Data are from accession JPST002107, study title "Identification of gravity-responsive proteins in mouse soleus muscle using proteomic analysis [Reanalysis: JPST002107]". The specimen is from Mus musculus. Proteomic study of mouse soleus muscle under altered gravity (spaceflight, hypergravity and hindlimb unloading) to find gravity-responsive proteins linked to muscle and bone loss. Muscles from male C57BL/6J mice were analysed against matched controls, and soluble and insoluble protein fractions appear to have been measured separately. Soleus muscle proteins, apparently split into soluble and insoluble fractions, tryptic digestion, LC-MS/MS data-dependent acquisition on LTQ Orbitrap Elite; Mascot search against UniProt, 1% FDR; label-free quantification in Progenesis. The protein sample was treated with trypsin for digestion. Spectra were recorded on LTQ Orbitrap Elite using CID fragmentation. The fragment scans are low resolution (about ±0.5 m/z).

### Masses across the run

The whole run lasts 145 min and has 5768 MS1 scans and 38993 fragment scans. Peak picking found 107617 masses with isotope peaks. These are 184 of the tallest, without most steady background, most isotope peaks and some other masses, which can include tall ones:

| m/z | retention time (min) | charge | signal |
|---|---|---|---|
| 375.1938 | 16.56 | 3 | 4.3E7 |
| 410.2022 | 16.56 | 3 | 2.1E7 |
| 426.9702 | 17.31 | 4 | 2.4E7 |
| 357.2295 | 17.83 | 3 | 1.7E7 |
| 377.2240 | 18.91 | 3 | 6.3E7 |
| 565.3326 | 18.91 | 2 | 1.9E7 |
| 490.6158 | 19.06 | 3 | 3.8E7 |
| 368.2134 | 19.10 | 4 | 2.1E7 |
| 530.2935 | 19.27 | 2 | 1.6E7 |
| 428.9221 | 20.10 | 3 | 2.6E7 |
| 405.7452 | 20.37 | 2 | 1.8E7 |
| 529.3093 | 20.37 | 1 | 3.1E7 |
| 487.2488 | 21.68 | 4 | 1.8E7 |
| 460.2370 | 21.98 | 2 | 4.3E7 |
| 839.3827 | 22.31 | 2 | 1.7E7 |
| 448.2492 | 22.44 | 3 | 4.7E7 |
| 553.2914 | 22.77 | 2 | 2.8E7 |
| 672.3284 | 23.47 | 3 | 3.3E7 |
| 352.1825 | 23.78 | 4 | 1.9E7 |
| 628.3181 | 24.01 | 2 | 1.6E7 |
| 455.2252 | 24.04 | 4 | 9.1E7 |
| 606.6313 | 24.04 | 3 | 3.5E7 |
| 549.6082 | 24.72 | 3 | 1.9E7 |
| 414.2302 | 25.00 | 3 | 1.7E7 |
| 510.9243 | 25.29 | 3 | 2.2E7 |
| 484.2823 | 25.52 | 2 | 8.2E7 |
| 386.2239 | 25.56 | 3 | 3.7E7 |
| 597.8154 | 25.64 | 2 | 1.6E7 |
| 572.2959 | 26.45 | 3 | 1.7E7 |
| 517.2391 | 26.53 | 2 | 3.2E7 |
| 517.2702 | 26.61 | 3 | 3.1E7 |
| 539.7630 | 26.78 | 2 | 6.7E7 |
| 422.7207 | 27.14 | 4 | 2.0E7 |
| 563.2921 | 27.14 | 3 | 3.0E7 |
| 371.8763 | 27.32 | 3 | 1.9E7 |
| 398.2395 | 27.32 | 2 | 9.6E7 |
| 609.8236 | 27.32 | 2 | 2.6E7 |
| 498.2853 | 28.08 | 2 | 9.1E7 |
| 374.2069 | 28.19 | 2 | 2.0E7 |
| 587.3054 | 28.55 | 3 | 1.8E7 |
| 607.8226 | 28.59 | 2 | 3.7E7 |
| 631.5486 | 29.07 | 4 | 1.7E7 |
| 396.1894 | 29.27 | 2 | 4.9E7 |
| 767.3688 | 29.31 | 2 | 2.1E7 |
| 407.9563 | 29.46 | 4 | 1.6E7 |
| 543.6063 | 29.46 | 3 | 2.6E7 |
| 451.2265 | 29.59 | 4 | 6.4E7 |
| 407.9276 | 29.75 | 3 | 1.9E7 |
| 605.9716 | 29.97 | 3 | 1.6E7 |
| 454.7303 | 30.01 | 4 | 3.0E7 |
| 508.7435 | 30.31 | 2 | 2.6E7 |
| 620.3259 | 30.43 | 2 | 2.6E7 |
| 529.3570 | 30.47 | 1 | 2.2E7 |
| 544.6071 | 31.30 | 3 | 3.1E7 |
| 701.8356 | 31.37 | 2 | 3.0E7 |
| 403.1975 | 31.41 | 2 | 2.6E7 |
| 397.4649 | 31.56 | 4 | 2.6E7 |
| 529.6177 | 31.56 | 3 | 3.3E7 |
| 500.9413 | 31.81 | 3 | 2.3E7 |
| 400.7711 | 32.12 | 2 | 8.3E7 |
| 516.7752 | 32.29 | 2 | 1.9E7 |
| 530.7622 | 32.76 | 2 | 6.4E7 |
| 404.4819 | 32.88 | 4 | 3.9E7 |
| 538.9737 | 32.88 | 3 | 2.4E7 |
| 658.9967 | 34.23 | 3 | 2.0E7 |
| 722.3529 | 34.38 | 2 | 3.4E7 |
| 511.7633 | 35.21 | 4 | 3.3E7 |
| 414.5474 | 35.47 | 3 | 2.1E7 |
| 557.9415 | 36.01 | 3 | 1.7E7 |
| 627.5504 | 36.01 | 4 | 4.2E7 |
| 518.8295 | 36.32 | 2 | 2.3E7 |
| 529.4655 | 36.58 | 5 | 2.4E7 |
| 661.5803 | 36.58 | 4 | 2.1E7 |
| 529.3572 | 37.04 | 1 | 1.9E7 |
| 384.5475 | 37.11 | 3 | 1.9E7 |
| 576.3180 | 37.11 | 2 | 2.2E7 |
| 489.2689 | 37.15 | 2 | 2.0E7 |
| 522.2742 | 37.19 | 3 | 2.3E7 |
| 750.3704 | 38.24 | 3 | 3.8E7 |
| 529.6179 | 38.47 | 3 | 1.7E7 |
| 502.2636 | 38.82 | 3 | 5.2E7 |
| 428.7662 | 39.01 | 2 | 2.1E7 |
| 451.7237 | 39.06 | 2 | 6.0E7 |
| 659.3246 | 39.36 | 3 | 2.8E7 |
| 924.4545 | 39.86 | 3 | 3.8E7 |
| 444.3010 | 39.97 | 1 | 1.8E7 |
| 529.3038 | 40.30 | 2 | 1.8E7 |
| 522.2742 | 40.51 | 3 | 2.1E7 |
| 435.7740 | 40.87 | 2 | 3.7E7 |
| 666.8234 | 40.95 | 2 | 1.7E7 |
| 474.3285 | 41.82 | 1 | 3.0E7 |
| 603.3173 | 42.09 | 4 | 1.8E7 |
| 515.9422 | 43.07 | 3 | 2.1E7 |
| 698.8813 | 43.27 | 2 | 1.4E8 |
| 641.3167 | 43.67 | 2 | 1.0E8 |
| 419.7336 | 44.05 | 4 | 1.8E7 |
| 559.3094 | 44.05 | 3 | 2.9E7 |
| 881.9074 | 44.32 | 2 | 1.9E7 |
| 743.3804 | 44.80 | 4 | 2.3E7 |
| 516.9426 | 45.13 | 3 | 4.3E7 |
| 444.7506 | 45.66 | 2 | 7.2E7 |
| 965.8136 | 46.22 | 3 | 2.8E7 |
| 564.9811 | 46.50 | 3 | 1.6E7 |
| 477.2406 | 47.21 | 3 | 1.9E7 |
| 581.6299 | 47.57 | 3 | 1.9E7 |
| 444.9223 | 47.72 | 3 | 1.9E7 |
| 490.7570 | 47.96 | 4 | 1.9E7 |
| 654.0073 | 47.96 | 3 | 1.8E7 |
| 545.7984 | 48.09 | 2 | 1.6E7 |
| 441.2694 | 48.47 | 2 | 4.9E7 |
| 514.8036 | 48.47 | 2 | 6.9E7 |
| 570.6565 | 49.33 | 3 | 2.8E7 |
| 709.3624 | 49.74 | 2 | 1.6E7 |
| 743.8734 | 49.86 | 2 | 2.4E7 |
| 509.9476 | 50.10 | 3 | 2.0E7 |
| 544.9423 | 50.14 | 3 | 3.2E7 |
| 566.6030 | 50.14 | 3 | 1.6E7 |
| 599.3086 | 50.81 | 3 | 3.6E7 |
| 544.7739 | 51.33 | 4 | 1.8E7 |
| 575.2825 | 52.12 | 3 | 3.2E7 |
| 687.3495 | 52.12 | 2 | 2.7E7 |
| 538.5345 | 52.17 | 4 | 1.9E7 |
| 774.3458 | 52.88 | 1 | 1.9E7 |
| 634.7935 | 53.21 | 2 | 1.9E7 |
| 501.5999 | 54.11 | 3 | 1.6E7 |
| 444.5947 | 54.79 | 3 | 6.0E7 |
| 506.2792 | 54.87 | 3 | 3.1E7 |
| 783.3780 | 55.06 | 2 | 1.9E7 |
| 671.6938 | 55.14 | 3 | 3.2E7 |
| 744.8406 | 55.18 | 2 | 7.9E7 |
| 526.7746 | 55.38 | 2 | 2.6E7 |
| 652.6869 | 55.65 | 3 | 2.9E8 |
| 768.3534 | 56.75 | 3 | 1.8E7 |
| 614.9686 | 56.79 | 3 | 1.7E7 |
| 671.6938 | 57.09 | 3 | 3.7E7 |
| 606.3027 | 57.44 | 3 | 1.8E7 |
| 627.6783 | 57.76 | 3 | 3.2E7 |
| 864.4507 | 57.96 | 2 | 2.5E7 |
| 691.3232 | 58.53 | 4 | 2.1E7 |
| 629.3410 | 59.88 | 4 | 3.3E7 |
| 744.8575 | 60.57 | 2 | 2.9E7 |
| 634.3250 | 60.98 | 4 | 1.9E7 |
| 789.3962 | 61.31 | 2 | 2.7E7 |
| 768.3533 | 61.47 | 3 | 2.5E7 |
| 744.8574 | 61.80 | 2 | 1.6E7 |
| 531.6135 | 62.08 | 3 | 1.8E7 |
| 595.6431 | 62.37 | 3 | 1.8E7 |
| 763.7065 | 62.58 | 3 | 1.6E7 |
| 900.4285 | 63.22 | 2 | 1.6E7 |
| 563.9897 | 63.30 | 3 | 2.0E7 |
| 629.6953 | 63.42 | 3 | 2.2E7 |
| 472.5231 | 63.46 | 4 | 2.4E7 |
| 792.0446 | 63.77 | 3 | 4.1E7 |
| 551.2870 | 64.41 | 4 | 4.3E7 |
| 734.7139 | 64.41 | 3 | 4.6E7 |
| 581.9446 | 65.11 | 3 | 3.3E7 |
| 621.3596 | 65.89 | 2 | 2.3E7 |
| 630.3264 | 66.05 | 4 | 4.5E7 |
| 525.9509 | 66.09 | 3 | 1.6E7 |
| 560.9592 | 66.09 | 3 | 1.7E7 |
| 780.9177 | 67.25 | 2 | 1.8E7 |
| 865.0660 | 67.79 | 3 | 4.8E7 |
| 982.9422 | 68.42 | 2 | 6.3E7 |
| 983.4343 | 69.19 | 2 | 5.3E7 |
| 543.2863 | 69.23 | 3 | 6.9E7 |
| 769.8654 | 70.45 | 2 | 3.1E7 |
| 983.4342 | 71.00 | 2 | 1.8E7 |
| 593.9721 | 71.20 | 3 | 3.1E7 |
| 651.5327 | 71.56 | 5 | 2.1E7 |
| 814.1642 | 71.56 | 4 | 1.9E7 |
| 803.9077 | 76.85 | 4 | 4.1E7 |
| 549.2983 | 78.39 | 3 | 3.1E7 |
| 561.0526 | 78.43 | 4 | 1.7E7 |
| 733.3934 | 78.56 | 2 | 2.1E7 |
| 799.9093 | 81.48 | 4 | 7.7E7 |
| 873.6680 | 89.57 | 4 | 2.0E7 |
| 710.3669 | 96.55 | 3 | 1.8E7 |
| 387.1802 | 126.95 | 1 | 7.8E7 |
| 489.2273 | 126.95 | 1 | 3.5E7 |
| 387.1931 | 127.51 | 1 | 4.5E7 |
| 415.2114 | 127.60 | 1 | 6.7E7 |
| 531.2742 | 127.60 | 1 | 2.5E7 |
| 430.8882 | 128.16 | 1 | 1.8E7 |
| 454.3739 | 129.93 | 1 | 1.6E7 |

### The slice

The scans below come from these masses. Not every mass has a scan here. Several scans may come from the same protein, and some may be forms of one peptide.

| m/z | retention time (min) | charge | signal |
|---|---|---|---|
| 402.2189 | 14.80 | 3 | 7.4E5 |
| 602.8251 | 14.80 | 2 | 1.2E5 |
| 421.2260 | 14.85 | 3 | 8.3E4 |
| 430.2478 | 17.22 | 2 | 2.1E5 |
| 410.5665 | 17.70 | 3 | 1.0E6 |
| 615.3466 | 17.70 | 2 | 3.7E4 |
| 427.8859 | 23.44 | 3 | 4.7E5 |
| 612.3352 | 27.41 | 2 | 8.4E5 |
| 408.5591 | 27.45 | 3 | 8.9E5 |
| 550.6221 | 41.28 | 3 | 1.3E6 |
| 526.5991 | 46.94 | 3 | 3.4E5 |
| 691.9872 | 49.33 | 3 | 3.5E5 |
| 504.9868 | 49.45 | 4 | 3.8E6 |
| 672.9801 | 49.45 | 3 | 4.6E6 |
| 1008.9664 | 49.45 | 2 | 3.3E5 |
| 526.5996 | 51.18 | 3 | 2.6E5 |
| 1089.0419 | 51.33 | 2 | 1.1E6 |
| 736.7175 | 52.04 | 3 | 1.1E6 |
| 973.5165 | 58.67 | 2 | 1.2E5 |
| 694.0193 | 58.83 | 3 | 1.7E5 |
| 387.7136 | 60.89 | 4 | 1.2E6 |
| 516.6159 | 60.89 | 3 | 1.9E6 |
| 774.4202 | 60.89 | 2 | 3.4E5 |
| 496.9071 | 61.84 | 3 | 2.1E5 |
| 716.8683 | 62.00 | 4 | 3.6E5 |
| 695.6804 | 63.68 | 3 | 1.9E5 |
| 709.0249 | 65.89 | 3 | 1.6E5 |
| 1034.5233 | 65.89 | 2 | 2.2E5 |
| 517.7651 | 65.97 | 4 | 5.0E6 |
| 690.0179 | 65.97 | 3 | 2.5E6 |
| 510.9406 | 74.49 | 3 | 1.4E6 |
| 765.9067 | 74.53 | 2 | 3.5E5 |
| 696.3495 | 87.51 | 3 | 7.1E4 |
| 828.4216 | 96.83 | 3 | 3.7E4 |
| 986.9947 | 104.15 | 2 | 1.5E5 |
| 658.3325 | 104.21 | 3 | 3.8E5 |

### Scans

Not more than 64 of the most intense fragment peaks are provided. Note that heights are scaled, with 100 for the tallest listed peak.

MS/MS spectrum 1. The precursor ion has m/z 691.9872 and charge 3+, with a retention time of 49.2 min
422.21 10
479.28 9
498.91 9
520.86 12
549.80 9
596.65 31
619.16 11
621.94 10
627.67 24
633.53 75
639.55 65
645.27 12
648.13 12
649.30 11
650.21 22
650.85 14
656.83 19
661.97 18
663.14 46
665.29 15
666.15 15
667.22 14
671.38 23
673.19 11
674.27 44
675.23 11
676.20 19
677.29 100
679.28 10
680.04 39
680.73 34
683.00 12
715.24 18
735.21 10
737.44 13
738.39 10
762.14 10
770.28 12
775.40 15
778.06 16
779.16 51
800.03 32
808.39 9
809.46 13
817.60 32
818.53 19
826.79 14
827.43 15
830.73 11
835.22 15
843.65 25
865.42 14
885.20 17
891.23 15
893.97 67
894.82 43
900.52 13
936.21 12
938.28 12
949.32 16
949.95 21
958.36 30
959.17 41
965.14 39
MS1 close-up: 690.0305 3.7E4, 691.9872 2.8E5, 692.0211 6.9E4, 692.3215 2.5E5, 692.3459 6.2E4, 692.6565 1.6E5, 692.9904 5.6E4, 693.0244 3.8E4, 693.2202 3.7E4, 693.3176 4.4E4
Proposed sequence: SAETEKEMATMK(+57.02)EEFQK (0.25) / SAETEKEM(+57.02)ATMKEEFQK (0.15) / SAETEKEMATM(+57.02)KEEFQK (0.15) / SAETEKEMATMKE(+57.02)EFQK (0.10)
Source protein: Myosin-2 (Myh2, G3UW82) (or a close relative), if the peptide is right
Annotation (top candidate):
422.21 y3
639.55 y15^3+
650.21 y10^2+
663.14 y16^3+
775.40 b7
779.16 y12^2+
826.79 b14^2+
843.65 y13^2+
865.42 y6
893.97 y14^2+
900.52 b15^2+
958.36 y15^2+

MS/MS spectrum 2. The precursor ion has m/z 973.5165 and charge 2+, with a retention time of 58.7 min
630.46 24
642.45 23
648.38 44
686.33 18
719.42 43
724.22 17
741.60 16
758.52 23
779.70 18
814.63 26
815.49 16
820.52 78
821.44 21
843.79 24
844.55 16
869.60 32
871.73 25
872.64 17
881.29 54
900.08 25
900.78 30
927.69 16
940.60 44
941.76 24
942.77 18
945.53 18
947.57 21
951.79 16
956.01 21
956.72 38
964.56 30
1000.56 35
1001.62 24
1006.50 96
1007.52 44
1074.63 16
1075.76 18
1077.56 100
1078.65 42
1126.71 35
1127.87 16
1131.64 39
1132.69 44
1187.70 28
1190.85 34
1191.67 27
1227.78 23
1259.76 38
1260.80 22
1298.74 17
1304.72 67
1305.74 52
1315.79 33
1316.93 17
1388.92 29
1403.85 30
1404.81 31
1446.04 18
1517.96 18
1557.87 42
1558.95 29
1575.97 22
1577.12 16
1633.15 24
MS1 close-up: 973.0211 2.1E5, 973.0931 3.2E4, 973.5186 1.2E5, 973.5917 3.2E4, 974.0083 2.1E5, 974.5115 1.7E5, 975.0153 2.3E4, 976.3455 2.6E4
Proposed sequence: ALKDEEKMELQEIQLK with an M+1 precursor (0.90)
Source protein: Tropomyosin alpha-3 chain (Tpm3, P21107)
Annotation:
630.46 y5
686.33 b6
758.52 y6
814.63 b7
815.49 b7 isotope
881.29 y14^2+
900.08 b15^2+
945.53 b8
1000.56 y8
1001.62 y8 isotope
1074.63 b9
1131.64 y9
1187.70 b10
1259.76 y10
1260.80 y10 isotope
1298.74 b11-NH3
1315.79 b11
1316.93 b11 isotope
1388.92 y11
1517.96 y12
1557.87 b13
1558.95 b13 isotope

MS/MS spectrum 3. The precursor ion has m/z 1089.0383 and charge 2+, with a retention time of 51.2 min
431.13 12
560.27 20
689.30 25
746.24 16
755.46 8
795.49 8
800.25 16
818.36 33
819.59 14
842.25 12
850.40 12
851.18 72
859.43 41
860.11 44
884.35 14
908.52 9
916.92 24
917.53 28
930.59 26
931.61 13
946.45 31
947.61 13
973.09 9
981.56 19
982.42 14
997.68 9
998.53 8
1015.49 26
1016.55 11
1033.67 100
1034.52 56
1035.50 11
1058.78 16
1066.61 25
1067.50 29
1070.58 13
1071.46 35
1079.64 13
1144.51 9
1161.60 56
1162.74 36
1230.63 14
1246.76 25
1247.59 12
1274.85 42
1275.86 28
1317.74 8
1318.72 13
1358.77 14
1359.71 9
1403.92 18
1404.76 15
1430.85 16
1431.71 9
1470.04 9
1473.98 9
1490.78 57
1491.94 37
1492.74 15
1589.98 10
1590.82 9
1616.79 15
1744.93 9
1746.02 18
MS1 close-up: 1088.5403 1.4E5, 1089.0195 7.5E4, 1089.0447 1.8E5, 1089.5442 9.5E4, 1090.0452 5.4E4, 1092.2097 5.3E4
Proposed sequence: TLEDQVSELKSKEEEQQR with an M+1 precursor (0.90)
Source protein: Myosin-2 (Myh2, G3UW82) (or a close relative)
Annotation:
431.13 y3 or a4
560.27 y4
689.30 y5
755.46 b7-H2O
795.49 y13^2+
818.36 y6
859.43 y14^2+
884.35 b8-H2O
916.92 y15^2+
946.45 y7
947.61 y7 isotope
981.56 y16^2+
1015.49 b9
1016.55 b9 isotope
1033.67 y8
1034.52 y8 isotope
1079.64 precursor-H2O^2+
1161.60 y9
1162.74 y9 isotope
1230.63 b11
1274.85 y10
1275.86 y10 isotope
1358.77 b12
1359.71 b12 isotope
1490.78 y12
1491.94 y12 isotope
1616.79 b14

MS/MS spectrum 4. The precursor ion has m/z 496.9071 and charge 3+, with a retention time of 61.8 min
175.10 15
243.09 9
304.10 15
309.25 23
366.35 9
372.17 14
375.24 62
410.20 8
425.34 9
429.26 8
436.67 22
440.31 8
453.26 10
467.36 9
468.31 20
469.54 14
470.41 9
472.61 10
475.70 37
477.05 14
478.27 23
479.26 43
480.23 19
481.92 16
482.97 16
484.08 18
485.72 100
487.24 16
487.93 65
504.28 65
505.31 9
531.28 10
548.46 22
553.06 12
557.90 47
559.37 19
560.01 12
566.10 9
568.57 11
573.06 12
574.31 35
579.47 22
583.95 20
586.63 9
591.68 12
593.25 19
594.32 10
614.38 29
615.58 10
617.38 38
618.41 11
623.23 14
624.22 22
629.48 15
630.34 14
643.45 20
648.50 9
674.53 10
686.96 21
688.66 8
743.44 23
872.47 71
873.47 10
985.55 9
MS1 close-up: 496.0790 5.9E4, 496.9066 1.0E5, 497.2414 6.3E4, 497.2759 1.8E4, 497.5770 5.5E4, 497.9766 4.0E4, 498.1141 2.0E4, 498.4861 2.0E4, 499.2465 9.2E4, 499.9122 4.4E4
Proposed sequence: IEELEEEIEAER (0.50) / IEELEEELEAER (0.50)
Source protein: Myosin-2 (Myh2, G3UW82) (or a close relative)
Annotation (top candidate):
175.10 y1
304.10 y2
309.25 y5^2+
372.17 b3 or b6^2+
375.24 y3
436.67 b7^2+
467.36 b4-H2O
487.24 y4-NH3
504.28 y4
505.31 y4 isotope
557.90 b9^2+
559.37 y9^2+
593.25 b10^2+
614.38 b5
615.58 b5 isotope
617.38 y5
618.41 y5 isotope
688.66 y11^2+
743.44 b6
872.47 b7
873.47 b7 isotope
985.55 b8

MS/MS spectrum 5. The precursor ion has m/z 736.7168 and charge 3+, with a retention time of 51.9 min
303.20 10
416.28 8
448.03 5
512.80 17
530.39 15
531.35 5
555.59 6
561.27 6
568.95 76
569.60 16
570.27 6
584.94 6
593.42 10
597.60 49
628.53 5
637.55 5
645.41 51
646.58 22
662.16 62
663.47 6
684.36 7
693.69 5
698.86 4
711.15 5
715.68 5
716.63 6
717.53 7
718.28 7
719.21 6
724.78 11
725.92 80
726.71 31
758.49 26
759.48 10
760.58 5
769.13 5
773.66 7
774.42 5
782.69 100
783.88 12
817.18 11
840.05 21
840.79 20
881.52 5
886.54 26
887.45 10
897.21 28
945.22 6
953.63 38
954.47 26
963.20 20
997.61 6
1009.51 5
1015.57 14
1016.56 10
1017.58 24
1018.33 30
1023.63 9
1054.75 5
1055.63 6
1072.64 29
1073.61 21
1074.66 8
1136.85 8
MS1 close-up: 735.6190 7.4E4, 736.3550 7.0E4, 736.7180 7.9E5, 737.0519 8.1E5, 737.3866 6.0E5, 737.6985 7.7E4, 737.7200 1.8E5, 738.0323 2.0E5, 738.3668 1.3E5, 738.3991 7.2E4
Proposed sequence: (+57.02)-KKHADSVAELGEQIDNLQR (0.55) / KK(+57.02)HADSVAELGEQIDNLQR (0.05) / K(+57.02)KHADSVAELGEQIDNLQR (0.05)
Source protein: Myosin-2 (Myh2, G3UW82) (or a close relative), if the peptide is right
Annotation (top candidate):
303.20 y2
416.28 y3
530.39 y4
531.35 y4 isotope
568.95 b10^2+
593.42 y10^2+
597.60 b11^2+
637.55 b5
645.41 y5
646.58 y5 isotope
662.16 b12^2+
693.69 y12^2+
725.92 b13^2+
758.49 y6
759.48 y6 isotope
782.69 b14^2+
840.05 b15^2+
886.54 y7
887.45 y7 isotope
897.21 b16^2+
953.63 b17^2+
997.61 y8-H2O
1015.57 y8
1016.56 y8 isotope
1017.58 b18^2+
1023.63 b9
1072.64 y9
1073.61 y9 isotope

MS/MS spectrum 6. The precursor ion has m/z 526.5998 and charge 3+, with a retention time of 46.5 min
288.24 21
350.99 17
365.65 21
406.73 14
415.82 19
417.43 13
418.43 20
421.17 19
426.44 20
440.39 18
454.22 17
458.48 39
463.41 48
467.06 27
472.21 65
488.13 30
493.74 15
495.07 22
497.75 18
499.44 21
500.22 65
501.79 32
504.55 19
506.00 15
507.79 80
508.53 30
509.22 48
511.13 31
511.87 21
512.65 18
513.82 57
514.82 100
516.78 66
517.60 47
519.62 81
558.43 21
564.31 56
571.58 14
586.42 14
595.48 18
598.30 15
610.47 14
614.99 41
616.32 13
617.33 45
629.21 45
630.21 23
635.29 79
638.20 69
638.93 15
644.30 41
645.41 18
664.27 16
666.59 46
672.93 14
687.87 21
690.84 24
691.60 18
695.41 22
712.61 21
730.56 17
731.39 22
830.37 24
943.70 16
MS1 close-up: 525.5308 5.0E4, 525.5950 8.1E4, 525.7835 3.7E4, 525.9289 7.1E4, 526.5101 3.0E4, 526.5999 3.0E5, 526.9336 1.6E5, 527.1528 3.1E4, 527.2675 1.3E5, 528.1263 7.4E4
Proposed sequence: SKQLEDELATM(+57.02)QK (0.55) / SKQLEDELATMQK(+57.02) (0.15)
Source protein: Tropomyosin alpha-3 chain (Tpm3, P21107), if the peptide is right
Annotation (top candidate):
415.82 b7^2+
463.41 y3
472.21 b8^2+
507.79 b9^2+
558.43 b10^2+
564.31 y4
586.42 b5
635.29 y5
830.37 b7

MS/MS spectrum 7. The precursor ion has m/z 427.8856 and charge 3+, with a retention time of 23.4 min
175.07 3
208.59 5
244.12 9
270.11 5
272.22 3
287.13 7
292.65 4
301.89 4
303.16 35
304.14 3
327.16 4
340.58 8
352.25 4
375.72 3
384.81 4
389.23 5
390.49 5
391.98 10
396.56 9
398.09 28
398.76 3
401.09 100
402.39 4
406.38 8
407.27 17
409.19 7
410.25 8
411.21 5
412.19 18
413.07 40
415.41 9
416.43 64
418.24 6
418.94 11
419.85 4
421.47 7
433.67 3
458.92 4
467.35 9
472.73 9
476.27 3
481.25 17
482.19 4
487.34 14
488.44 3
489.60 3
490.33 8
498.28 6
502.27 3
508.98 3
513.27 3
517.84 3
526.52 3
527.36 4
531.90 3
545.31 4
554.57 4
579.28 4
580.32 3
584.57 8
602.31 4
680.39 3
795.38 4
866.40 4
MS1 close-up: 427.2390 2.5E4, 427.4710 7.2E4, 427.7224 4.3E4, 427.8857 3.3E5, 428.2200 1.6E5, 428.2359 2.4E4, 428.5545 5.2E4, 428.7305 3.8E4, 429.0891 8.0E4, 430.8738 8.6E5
Proposed sequence: TK(+57.02)YETDAIQR (0.35) / (+57.02)-TKYETDAIQR (0.35)
Source protein: Myosin-2 (Myh2, G3UW82) (or a close relative), if the peptide is right
Annotation (top candidate):
175.07 y1
244.12 y4^2+
287.13 b2
303.16 y2
340.58 b5^2+
352.25 y6^2+
398.09 b6^2+
416.43 y3
481.25 b8-H2O^2+
487.34 y4
488.44 y4 isotope
490.33 b8^2+
498.28 y8^2+
579.28 b4
602.31 y5
680.39 b5
795.38 b6
866.40 b7

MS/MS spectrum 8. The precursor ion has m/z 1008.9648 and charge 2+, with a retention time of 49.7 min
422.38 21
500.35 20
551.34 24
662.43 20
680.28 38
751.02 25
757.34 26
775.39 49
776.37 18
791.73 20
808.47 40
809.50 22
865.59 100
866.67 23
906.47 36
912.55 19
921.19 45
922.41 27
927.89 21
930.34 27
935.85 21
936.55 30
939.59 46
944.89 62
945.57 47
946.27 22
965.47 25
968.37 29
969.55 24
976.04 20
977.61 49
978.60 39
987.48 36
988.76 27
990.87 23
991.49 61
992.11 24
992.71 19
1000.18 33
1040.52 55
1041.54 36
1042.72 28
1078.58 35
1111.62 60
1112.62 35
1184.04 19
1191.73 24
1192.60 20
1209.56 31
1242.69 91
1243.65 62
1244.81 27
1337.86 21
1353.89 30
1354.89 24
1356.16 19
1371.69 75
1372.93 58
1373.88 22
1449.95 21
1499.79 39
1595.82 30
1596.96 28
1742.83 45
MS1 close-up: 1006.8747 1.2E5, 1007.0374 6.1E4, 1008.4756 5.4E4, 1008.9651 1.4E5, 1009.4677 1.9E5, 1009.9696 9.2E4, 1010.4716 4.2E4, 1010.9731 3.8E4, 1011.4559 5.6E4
Proposed sequence: SAETEKEMATMKEEFQK (0.99)
Source protein: Myosin-2 (Myh2, G3UW82) (or a close relative)
Annotation:
422.38 y3
500.35 b5-H2O
551.34 y4
662.43 y5-H2O
680.28 y5
757.34 b7-H2O
775.39 b7
776.37 b7 isotope
808.47 y6
809.50 y6 isotope
865.59 y14^2+
906.47 b8
930.34 y15^2+
939.59 y7
965.47 y16^2+
977.61 b9
978.60 b9 isotope
1000.18 precursor-H2O^2+
1040.52 y8
1041.54 y8 isotope
1078.58 b10
1111.62 y9
1112.62 y9 isotope
1209.56 b11
1242.69 y10
1243.65 y10 isotope
1371.69 y11
1499.79 y12
1595.82 b14
1596.96 b14 isotope
1742.83 b15

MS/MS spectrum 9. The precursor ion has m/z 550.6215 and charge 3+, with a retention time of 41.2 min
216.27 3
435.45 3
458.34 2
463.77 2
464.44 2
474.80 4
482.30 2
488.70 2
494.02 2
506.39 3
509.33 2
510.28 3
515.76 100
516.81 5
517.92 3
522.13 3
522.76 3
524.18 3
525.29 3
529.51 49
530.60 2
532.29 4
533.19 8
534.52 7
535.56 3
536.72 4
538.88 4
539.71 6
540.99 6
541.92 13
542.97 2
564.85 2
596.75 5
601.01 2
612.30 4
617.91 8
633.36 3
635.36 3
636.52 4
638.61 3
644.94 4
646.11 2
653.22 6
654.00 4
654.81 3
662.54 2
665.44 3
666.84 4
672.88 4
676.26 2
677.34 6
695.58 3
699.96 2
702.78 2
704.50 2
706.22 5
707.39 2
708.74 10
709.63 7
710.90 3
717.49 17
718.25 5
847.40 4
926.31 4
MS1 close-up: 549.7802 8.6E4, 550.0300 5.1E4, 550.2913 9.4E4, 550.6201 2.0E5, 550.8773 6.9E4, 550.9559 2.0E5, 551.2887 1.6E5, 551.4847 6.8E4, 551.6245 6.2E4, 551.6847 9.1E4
Proposed sequence: SKQ(+0.98)LEDELATMQKK (0.55) / SKQLEDELATMQKK with an M+1 precursor (0.40)
Source protein: Tropomyosin alpha-3 chain (Tpm3, P21107)
Annotation (top candidate):
216.27 b2
458.34 b4
515.76 y13-H2O^3+
635.36 y5
708.74 y12-H2O^2+
717.49 y12^2+

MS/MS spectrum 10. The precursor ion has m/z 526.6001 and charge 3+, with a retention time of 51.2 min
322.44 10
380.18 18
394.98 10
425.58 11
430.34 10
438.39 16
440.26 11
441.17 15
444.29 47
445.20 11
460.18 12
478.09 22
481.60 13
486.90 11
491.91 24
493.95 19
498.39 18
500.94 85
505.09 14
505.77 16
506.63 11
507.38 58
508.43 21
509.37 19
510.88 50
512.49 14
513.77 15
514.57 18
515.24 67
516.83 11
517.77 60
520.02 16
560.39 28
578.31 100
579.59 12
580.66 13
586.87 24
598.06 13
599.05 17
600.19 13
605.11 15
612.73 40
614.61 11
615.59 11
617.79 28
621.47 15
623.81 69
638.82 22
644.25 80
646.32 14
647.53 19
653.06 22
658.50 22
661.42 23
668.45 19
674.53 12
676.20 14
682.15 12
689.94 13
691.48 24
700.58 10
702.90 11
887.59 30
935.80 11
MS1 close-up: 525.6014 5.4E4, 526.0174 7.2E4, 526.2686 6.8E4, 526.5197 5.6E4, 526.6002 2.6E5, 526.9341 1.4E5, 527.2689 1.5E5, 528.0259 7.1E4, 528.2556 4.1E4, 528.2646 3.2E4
Proposed sequence: SK(+57.02)QLEDELATMQK (0.25) / (+57.02)-SKQLEDELATMQK (0.20) / SKQLE(+57.02)DELATMQK (0.15) / SKQLED(+57.02)ELATMQK (0.05)
Source protein: Tropomyosin alpha-3 chain (Tpm3, P21107), if the peptide is right
Annotation (top candidate):
322.44 b5^2+
444.29 b7^2+
500.94 b8^2+
507.38 y4
508.43 y4 isotope
560.39 y5-H2O
578.31 y5
586.87 b10^2+
691.48 y6
887.59 b7

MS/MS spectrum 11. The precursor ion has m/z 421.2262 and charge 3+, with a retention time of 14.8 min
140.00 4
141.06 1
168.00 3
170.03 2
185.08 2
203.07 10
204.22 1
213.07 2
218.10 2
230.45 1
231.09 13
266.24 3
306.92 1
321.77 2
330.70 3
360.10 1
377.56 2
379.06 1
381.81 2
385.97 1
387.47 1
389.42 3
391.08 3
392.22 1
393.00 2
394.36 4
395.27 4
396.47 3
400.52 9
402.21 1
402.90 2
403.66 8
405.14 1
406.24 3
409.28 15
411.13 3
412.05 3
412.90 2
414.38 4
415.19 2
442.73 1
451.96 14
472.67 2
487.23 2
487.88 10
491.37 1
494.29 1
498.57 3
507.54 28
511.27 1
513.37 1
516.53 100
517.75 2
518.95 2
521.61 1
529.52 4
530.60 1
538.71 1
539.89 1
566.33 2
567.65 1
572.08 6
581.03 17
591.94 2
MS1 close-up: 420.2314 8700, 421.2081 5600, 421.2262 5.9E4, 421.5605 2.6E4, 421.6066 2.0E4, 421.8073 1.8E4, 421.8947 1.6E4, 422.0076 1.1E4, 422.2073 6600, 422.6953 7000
Proposed sequence: not identified

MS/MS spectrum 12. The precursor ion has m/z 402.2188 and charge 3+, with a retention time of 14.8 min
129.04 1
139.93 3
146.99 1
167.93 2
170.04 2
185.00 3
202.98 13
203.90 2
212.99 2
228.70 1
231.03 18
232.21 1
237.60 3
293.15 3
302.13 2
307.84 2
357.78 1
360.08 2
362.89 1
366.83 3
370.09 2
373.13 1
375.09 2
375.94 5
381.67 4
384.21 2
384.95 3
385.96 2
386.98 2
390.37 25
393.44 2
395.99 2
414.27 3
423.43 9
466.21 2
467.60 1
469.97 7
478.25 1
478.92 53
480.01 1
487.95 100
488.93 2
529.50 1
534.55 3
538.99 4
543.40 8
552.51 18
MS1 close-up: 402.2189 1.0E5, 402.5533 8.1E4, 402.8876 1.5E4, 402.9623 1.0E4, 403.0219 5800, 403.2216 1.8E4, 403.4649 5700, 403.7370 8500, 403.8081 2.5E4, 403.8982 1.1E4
Proposed sequence: TEELEEAKKK (0.99)
Source protein: Myosin-2 (Myh2, G3UW82) (or a close relative)
Annotation:
202.98 a2
212.99 b2-H2O
231.03 b2
423.43 y7^2+
478.92 y8-H2O^2+
487.95 y8^2+
543.40 y9-H2O^2+
552.51 y9^2+

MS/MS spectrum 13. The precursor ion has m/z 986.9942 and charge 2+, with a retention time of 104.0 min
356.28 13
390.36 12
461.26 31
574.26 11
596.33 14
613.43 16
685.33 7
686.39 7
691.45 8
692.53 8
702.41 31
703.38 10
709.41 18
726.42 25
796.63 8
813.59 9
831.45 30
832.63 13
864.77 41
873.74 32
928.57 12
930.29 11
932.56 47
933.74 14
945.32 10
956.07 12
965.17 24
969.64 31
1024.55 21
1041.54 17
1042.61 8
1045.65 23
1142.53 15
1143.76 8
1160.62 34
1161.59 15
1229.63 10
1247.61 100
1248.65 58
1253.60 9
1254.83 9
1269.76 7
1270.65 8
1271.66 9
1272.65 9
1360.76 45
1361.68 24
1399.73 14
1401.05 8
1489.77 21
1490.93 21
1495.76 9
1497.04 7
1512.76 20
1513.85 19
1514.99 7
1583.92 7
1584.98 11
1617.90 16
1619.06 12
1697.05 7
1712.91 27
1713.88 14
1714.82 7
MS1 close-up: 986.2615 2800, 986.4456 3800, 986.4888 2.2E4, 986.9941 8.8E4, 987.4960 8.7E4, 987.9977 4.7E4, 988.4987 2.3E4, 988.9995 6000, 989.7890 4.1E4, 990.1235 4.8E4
Proposed sequence: NLQQEISDLTEQIAEGGK (0.99)
Source protein: Myosin-2 (Myh2, G3UW82) (or a close relative)
Annotation:
356.28 b3
390.36 y4
461.26 y5
574.26 y6
596.33 b5-NH3
613.43 b5
685.33 y7-NH3
702.41 y7
703.38 y7 isotope
709.41 b6-NH3
726.42 b6
813.59 b7
831.45 y8
832.63 y8 isotope
873.74 y16^2+
928.57 b8
930.29 y17^2+
932.56 y9
933.74 y9 isotope
1024.55 b9-NH3
1041.54 b9
1042.61 b9 isotope
1045.65 y10
1142.53 b10
1160.62 y11
1161.59 y11 isotope
1229.63 y12-H2O
1247.61 y12
1248.65 y12 isotope
1253.60 b11-H2O
1271.66 b11
1360.76 y13
1361.68 y13 isotope
1399.73 b12
1489.77 y14
1490.93 y14 isotope
1495.76 b13-NH3
1512.76 b13
1513.85 b13 isotope
1583.92 b14
1617.90 y15
1619.06 y15 isotope
1712.91 b15
1713.88 b15 isotope

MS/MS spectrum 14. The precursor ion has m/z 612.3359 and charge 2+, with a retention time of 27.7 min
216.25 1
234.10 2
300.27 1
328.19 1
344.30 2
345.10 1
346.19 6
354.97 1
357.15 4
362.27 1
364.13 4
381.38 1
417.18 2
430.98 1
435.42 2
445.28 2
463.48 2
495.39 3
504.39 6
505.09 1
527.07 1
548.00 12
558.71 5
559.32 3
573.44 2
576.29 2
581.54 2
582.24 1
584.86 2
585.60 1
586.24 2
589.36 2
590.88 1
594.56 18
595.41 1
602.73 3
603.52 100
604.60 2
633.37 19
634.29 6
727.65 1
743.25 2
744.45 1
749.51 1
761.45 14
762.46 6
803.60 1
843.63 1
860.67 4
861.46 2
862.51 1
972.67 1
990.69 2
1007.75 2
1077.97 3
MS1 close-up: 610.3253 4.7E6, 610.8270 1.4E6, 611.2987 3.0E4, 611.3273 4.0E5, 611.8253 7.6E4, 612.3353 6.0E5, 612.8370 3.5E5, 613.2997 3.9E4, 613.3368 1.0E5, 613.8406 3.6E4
Proposed sequence: ESFVKGTIQSK (0.99)
Source protein: Myosin-2 (Myh2, G3UW82)
Annotation:
234.10 y2
346.19 b3-H2O
364.13 b3
495.39 y9-H2O^2+
504.39 y9^2+
548.00 y10^2+
559.32 y5-NH3
576.29 y5
603.52 precursor-H2O^2+
633.37 y6
634.29 y6 isotope
761.45 y7
762.46 y7 isotope
860.67 y8

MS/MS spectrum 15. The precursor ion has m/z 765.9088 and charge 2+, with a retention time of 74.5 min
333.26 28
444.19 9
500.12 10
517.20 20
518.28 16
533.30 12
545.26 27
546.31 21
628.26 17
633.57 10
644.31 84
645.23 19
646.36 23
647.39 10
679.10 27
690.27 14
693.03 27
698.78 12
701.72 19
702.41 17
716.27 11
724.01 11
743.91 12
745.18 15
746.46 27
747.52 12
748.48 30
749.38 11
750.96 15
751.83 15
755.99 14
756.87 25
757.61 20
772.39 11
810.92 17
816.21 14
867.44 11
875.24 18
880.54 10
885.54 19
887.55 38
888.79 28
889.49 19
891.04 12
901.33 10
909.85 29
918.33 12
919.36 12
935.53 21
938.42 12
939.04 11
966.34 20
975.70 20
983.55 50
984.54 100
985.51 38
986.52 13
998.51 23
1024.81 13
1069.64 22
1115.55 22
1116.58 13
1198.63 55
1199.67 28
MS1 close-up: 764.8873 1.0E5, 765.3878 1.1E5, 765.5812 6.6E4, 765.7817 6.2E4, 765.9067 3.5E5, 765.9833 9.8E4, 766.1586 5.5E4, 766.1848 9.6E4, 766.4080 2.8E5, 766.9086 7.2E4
Proposed sequence: (-17.03)-QRNFDKILAEWK (0.99)
Source protein: Myosin-2 (Myh2, G3UW82) (or a close relative)
Annotation:
333.26 y2
444.19 y3-H2O or y7^2+
533.30 y4
644.31 b5
645.23 b5 isotope
646.36 y5
647.39 y5 isotope
756.87 precursor-H2O^2+
772.39 b6
867.44 b7-H2O
885.54 b7
887.55 y7
998.51 b8
1069.64 b9
1198.63 b10
1199.67 b10 isotope

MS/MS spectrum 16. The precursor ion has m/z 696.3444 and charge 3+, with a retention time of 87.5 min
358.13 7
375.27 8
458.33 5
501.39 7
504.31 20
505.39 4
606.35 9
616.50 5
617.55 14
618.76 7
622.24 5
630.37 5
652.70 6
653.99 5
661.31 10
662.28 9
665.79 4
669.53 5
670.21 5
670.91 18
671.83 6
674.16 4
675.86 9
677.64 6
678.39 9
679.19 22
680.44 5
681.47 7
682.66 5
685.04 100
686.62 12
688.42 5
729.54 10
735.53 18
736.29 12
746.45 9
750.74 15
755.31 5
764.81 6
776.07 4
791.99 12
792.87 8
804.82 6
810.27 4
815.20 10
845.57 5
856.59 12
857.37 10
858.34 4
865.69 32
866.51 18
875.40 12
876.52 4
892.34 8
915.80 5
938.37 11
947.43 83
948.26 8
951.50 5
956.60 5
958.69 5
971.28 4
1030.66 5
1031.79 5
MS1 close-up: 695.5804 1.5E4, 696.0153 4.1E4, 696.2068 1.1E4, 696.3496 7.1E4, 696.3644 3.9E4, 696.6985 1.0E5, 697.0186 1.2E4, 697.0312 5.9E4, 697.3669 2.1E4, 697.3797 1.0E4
Proposed sequence: ELQARIEELEEEIEAER with an M+1 precursor (0.85)
Source protein: Myosin-2 (Myh2, G3UW82) (or a close relative)
Annotation:
375.27 y3
504.31 y4
505.39 y4 isotope
606.35 b10^2+
617.55 y5
670.91 b11^2+
688.42 y11^2+
735.53 b12^2+
746.45 y6
791.99 b13^2+
856.59 b14^2+
875.40 y7
876.52 y7 isotope
947.43 b16-H2O^2+
956.60 b16^2+

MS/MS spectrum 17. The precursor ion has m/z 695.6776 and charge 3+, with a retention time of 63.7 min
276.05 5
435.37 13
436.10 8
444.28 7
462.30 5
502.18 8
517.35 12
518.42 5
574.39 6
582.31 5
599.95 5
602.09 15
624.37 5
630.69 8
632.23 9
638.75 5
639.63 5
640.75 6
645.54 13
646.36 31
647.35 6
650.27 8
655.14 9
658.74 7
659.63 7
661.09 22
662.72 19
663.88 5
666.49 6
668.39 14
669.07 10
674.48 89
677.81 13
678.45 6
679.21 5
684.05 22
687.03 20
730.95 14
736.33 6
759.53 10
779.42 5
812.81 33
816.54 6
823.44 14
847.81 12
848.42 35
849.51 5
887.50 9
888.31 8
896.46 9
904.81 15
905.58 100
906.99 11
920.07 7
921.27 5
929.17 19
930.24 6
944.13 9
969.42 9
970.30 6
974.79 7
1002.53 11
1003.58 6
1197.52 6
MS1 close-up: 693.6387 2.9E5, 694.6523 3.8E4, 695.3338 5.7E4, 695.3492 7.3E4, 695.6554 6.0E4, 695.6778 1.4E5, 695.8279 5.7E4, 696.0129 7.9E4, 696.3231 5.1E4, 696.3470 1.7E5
Proposed sequence: M(+15.99)KN(+0.98)AYEESLDQLETLKR (0.90)
Source protein: Myosin-2 (Myh2, G3UW82)
Annotation:
276.05 b2
462.30 b4
502.18 y8^2+
517.35 y4
518.42 y4 isotope
599.95 b10^2+
602.09 y10^2+
646.36 y5
647.35 y5 isotope
666.49 y11^2+
730.95 y12^2+
736.33 b6-H2O
759.53 y6
812.81 y13^2+
848.42 y14^2+
887.50 y7
896.46 y15-H2O^2+
905.58 y15^2+
969.42 y16^2+
1002.53 y8
1003.58 y8 isotope

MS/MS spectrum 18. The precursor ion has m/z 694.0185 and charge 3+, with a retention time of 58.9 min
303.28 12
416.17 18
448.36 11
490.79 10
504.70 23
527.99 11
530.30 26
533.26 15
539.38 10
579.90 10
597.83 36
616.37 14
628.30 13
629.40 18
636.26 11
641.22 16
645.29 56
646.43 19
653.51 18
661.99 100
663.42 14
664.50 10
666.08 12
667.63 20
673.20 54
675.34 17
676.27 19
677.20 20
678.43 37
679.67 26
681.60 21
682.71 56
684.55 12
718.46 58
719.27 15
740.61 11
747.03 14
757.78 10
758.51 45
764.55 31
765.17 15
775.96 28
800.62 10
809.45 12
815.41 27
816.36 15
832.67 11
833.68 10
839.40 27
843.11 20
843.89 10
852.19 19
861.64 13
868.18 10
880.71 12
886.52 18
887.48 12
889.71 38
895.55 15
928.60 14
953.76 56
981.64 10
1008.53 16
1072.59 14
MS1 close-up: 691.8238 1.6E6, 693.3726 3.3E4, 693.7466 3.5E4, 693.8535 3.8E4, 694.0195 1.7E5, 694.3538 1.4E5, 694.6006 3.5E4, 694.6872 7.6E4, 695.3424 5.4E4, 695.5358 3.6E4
Proposed sequence: (+57.02)-KHADSVAELGEQIDNLQR (0.50) / K(+57.02)HADSVAELGEQIDNLQR (0.10) / KH(+57.02)ADSVAELGEQIDNLQR (0.10)
Source protein: Myosin-2 (Myh2, G3UW82) (or a close relative), if the peptide is right
Annotation (top candidate):
303.28 y2
416.17 y3
448.36 b8^2+
504.70 b9^2+
530.30 y4
533.26 b10^2+
597.83 b11^2+
628.30 y5-NH3
645.29 y5
646.43 y5 isotope
661.99 b12^2+
718.46 b13^2+
758.51 y6
775.96 b14^2+
886.52 y7
887.48 y7 isotope
889.71 b16^2+
895.55 b8
953.76 b17^2+
1008.53 b9
1072.59 y9

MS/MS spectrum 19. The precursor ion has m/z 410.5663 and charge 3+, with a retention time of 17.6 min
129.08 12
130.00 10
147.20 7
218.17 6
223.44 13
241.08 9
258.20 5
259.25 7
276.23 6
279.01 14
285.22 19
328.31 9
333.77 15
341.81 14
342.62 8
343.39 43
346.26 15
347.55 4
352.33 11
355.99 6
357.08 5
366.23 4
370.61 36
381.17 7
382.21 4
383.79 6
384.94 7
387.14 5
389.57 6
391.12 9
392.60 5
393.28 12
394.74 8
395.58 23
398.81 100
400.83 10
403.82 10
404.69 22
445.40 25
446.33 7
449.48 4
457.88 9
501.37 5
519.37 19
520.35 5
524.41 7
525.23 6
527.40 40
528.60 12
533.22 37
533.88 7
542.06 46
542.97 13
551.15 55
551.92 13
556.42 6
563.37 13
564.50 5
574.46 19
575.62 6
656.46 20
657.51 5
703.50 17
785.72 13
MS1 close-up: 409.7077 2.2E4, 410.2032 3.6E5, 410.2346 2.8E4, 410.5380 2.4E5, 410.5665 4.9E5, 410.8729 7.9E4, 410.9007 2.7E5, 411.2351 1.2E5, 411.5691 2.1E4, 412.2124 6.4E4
Proposed sequence: RQLEEEVKAK (0.99)
Source protein: Myosin-2 (Myh2, G3UW82) (or a close relative)
Annotation:
147.20 y1
218.17 y2
223.44 y4^2+
285.22 b2
328.31 y3-H2O
343.39 y6-H2O^2+
346.26 y3
352.33 y6^2+
393.28 b6^2+
404.69 precursor-H2O^3+
445.40 y4
446.33 y4 isotope
527.40 b4
528.60 b4 isotope
556.42 y5-H2O
574.46 y5
575.62 y5 isotope
656.46 b5
657.51 b5 isotope
703.50 y6

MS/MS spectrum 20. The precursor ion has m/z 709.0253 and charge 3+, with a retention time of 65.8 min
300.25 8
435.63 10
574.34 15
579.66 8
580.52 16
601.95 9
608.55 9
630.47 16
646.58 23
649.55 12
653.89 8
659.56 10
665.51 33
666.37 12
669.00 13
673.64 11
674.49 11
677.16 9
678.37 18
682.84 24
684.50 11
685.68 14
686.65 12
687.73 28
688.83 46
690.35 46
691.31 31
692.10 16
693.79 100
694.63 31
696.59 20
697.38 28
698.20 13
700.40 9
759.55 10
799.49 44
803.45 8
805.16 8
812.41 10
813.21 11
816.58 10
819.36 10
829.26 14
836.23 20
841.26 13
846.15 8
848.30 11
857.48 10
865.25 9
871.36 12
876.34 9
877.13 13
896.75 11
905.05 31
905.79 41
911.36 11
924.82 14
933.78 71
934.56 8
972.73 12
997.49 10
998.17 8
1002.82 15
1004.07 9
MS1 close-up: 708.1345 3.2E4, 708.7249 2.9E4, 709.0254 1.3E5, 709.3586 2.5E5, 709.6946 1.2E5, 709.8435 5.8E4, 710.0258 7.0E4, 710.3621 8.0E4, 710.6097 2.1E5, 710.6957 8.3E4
Proposed sequence: MKNAYEESLDQLETLK(+57.02)R (0.25) / MK(+57.02)NAYEESLDQLETLKR (0.25) / (+57.02)-MKNAYEESLDQLETLKR (0.10)
Source protein: Myosin-2 (Myh2, G3UW82), if the peptide is right
Annotation (top candidate):
574.34 y4
630.47 y10^2+
665.51 y16^3+
759.55 y12^2+
799.49 y6-NH3
816.58 y6
841.26 y13^2+
876.34 y14^2+
933.78 y15^2+
997.49 y16^2+

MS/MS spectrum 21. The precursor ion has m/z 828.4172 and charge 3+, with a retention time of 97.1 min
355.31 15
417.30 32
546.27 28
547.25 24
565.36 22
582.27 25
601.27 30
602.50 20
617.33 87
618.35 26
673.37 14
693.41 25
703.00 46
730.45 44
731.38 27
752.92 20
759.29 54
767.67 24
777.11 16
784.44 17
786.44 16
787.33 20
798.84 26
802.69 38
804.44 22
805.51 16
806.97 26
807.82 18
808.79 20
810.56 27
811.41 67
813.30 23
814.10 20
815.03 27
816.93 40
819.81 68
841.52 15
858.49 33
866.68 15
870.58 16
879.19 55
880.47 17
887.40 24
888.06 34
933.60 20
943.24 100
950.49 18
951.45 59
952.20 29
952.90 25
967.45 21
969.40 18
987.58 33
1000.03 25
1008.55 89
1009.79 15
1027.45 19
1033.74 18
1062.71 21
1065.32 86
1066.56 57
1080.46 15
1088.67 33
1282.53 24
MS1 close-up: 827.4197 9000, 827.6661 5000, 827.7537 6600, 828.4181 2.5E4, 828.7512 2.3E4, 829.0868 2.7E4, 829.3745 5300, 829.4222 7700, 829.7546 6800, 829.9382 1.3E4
Proposed sequence: EN(-17.03)KNLQQEISDLTEQIAEGGKR (0.60) / ENKN(-17.03)LQQEISDLTEQIAEGGKR (0.10)
Source protein: Myosin-2 (Myh2, G3UW82) (or a close relative), if the peptide is right
Annotation (top candidate):
355.31 b3
417.30 y4
546.27 y5
582.27 b5
601.27 y11^2+
617.33 y6
618.35 y6 isotope
693.41 y13-H2O^2+ or b6-NH3
730.45 y7
731.38 y7 isotope
759.29 y14^2+
804.44 b14-H2O^2+
813.30 b14^2+
841.52 y8-NH3
858.49 y8
887.40 y16^2+
950.49 b8-NH3
951.45 y17^2+
967.45 b8
987.58 y9
1062.71 b19^2+
1065.32 y19^2+
1080.46 b9
1088.67 y10
1282.53 b11

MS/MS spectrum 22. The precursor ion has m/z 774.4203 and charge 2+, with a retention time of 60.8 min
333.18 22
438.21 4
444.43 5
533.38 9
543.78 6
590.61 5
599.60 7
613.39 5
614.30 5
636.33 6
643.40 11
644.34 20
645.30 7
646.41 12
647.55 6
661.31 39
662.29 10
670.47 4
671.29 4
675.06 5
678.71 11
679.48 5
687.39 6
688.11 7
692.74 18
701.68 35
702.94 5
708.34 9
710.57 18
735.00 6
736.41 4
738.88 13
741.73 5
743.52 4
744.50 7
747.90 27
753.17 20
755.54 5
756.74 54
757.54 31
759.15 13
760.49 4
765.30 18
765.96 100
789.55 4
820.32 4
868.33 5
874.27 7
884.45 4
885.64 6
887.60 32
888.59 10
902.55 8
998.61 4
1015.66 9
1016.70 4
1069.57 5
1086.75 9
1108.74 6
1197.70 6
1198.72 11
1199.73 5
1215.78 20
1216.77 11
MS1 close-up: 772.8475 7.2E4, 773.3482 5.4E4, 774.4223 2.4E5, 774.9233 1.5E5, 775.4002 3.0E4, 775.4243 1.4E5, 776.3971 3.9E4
Against scan 15, the neutral mass is about 17.02 Da heavier. Recurring here: that scan's y2, y4, y5 and y7. Moved by the same mass: scan 15's b5 to 661.31, b6 to 789.55, b7 to 902.55, b8 to 1015.66, b9 to 1086.75.
Proposed sequence: QRNFDKILAEWK (0.99)
Source protein: Myosin-2 (Myh2, G3UW82) (or a close relative)
Annotation:
333.18 y2
533.38 y4
643.40 b5-H2O
644.34 b5-NH3
645.30 b5-NH3 isotope
646.41 y5
647.55 y5 isotope
661.31 b5
662.29 b5 isotope
701.68 b11^2+ or y11-H2O^2+
710.57 y11^2+
765.30 precursor-H2O^2+
789.55 b6
884.45 b7-H2O
885.64 b7-NH3
887.60 y7
888.59 y7 isotope
902.55 b7
998.61 b8-NH3
1015.66 b8
1016.70 b8 isotope
1069.57 b9-NH3
1086.75 b9
1197.70 b10-H2O
1198.72 b10-NH3
1199.73 b10-NH3 isotope
1215.78 b10
1216.77 b10 isotope

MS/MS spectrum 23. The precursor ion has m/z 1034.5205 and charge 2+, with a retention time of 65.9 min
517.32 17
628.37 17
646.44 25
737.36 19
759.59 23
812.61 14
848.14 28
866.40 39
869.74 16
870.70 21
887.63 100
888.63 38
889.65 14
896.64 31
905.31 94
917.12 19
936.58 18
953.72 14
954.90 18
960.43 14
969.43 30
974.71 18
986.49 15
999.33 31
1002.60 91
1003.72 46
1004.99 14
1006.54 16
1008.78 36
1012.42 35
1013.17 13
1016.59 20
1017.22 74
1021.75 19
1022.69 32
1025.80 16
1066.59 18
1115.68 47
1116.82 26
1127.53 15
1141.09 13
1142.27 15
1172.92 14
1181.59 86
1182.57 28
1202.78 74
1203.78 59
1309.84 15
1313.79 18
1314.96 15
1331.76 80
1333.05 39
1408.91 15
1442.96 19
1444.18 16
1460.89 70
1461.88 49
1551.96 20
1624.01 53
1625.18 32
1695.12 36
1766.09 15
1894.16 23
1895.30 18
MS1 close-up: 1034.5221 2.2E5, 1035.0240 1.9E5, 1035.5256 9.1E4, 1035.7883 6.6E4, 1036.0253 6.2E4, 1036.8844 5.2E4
Relative to scan 17, the neutral mass is about 16.98 Da lighter. The peaks in common include scan 17's y5, y6, y7, y8, y13^2+, y14^2+, y15^2+ and y16^2+.
Proposed sequence: MKNAYEESLDQLETLKR (0.99)
Source protein: Myosin-2 (Myh2, G3UW82)
Annotation:
517.32 y4
628.37 y5-H2O
646.44 y5
737.36 b6
759.59 y6
812.61 y13^2+
848.14 y14^2+
866.40 b7
887.63 y7
888.63 y7 isotope
905.31 y15^2+
969.43 y16^2+
1002.60 y8
1003.72 y8 isotope
1025.80 precursor-H2O^2+
1066.59 b9
1115.68 y9
1116.82 y9 isotope
1181.59 b10
1182.57 b10 isotope
1202.78 y10
1203.78 y10 isotope
1313.79 y11-H2O
1314.96 y11-H2O isotope
1331.76 y11
1460.89 y12
1461.88 y12 isotope
1624.01 y13
1625.18 y13 isotope
1695.12 y14
1894.16 b16
1895.30 b16 isotope

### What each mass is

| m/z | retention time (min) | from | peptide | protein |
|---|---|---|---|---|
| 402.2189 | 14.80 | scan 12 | TEELEEAKKK | Myh2 (or a close relative) |
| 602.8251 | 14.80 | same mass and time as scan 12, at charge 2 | TEELEEAKKK | Myh2 (or a close relative) |
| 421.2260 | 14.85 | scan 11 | not assigned | - |
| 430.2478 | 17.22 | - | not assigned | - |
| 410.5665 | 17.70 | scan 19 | RQLEEEVKAK | Myh2 (or a close relative) |
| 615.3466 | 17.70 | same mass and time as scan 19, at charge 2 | RQLEEEVKAK | Myh2 (or a close relative) |
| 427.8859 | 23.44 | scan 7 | TK(+57.02)YETDAIQR (only a guess) | Myh2 (or a close relative), if the peptide is right |
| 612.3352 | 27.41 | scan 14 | ESFVKGTIQSK | Myh2 |
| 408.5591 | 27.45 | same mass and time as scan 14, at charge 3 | ESFVKGTIQSK | Myh2 |
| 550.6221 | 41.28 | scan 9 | SKQ(+0.98)LEDELATMQKK (uncertain) | Tpm3 |
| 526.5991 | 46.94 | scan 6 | SKQLEDELATM(+57.02)QK (uncertain) | Tpm3, if the peptide is right |
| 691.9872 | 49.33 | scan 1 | SAETEKEMATMK(+57.02)EEFQK (only a guess) | Myh2 (or a close relative), if the peptide is right |
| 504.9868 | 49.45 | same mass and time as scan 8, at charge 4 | SAETEKEMATMKEEFQK | Myh2 (or a close relative) |
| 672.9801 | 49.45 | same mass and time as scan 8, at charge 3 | SAETEKEMATMKEEFQK | Myh2 (or a close relative) |
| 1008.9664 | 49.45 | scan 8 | SAETEKEMATMKEEFQK | Myh2 (or a close relative) |
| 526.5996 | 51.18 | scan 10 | SK(+57.02)QLEDELATMQK (only a guess) | Tpm3, if the peptide is right |
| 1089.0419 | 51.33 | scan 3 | TLEDQVSELKSKEEEQQR with an M+1 precursor | Myh2 (or a close relative) |
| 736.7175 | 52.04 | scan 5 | (+57.02)-KKHADSVAELGEQIDNLQR (uncertain) | Myh2 (or a close relative), if the peptide is right |
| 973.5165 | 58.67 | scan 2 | ALKDEEKMELQEIQLK with an M+1 precursor | Tpm3 |
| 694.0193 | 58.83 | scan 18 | (+57.02)-KHADSVAELGEQIDNLQR (uncertain) | Myh2 (or a close relative), if the peptide is right |
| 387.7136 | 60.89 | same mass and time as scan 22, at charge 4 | QRNFDKILAEWK | Myh2 (or a close relative) |
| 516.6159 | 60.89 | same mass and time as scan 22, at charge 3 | QRNFDKILAEWK | Myh2 (or a close relative) |
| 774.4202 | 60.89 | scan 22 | QRNFDKILAEWK | Myh2 (or a close relative) |
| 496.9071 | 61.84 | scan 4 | IEELEEEIEAER (I or L uncertain) | Myh2 (or a close relative) |
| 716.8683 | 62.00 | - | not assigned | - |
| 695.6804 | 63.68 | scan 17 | M(+15.99)KN(+0.98)AYEESLDQLETLKR | Myh2 |
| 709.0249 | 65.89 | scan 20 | MKNAYEESLDQLETLK(+57.02)R (only a guess) | Myh2, if the peptide is right |
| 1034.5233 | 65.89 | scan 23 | MKNAYEESLDQLETLKR | Myh2 |
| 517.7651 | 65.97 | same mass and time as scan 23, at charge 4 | MKNAYEESLDQLETLKR | Myh2 |
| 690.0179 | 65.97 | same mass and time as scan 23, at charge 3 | MKNAYEESLDQLETLKR | Myh2 |
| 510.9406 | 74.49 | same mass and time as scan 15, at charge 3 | (-17.03)-QRNFDKILAEWK | Myh2 (or a close relative) |
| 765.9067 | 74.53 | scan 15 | (-17.03)-QRNFDKILAEWK | Myh2 (or a close relative) |
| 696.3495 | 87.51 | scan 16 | ELQARIEELEEEIEAER with an M+1 precursor | Myh2 (or a close relative) |
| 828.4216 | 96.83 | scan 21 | EN(-17.03)KNLQQEISDLTEQIAEGGKR (uncertain) | Myh2 (or a close relative), if the peptide is right |
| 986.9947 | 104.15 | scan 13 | NLQQEISDLTEQIAEGGK | Myh2 (or a close relative) |
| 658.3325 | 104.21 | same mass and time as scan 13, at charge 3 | NLQQEISDLTEQIAEGGK | Myh2 (or a close relative) |

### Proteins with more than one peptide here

- Scans 2 and 9: 2 peptides of Tropomyosin alpha-3 chain (Tpm3, P21107). These scans cover residues 37-50 and 135-150 of its 285 residues. Scans 6 and 10 may belong here too.
- Scans 3, 4, 8, 12, 13, 14, 15, 16, 17, 19, 22 and 23: 10 peptides of Myosin-2 (Myh2, G3UW82). These scans cover residues 45-55, 849-865, 1117-1133, 1258-1275, 1324-1333, 1390-1399, 1453-1464, 1491-1507 and 1511-1528 of its 1942 residues. 8 of the peptides could also come from a close relative. Scans 1, 5, 7, 18, 20 and 21 may belong here too.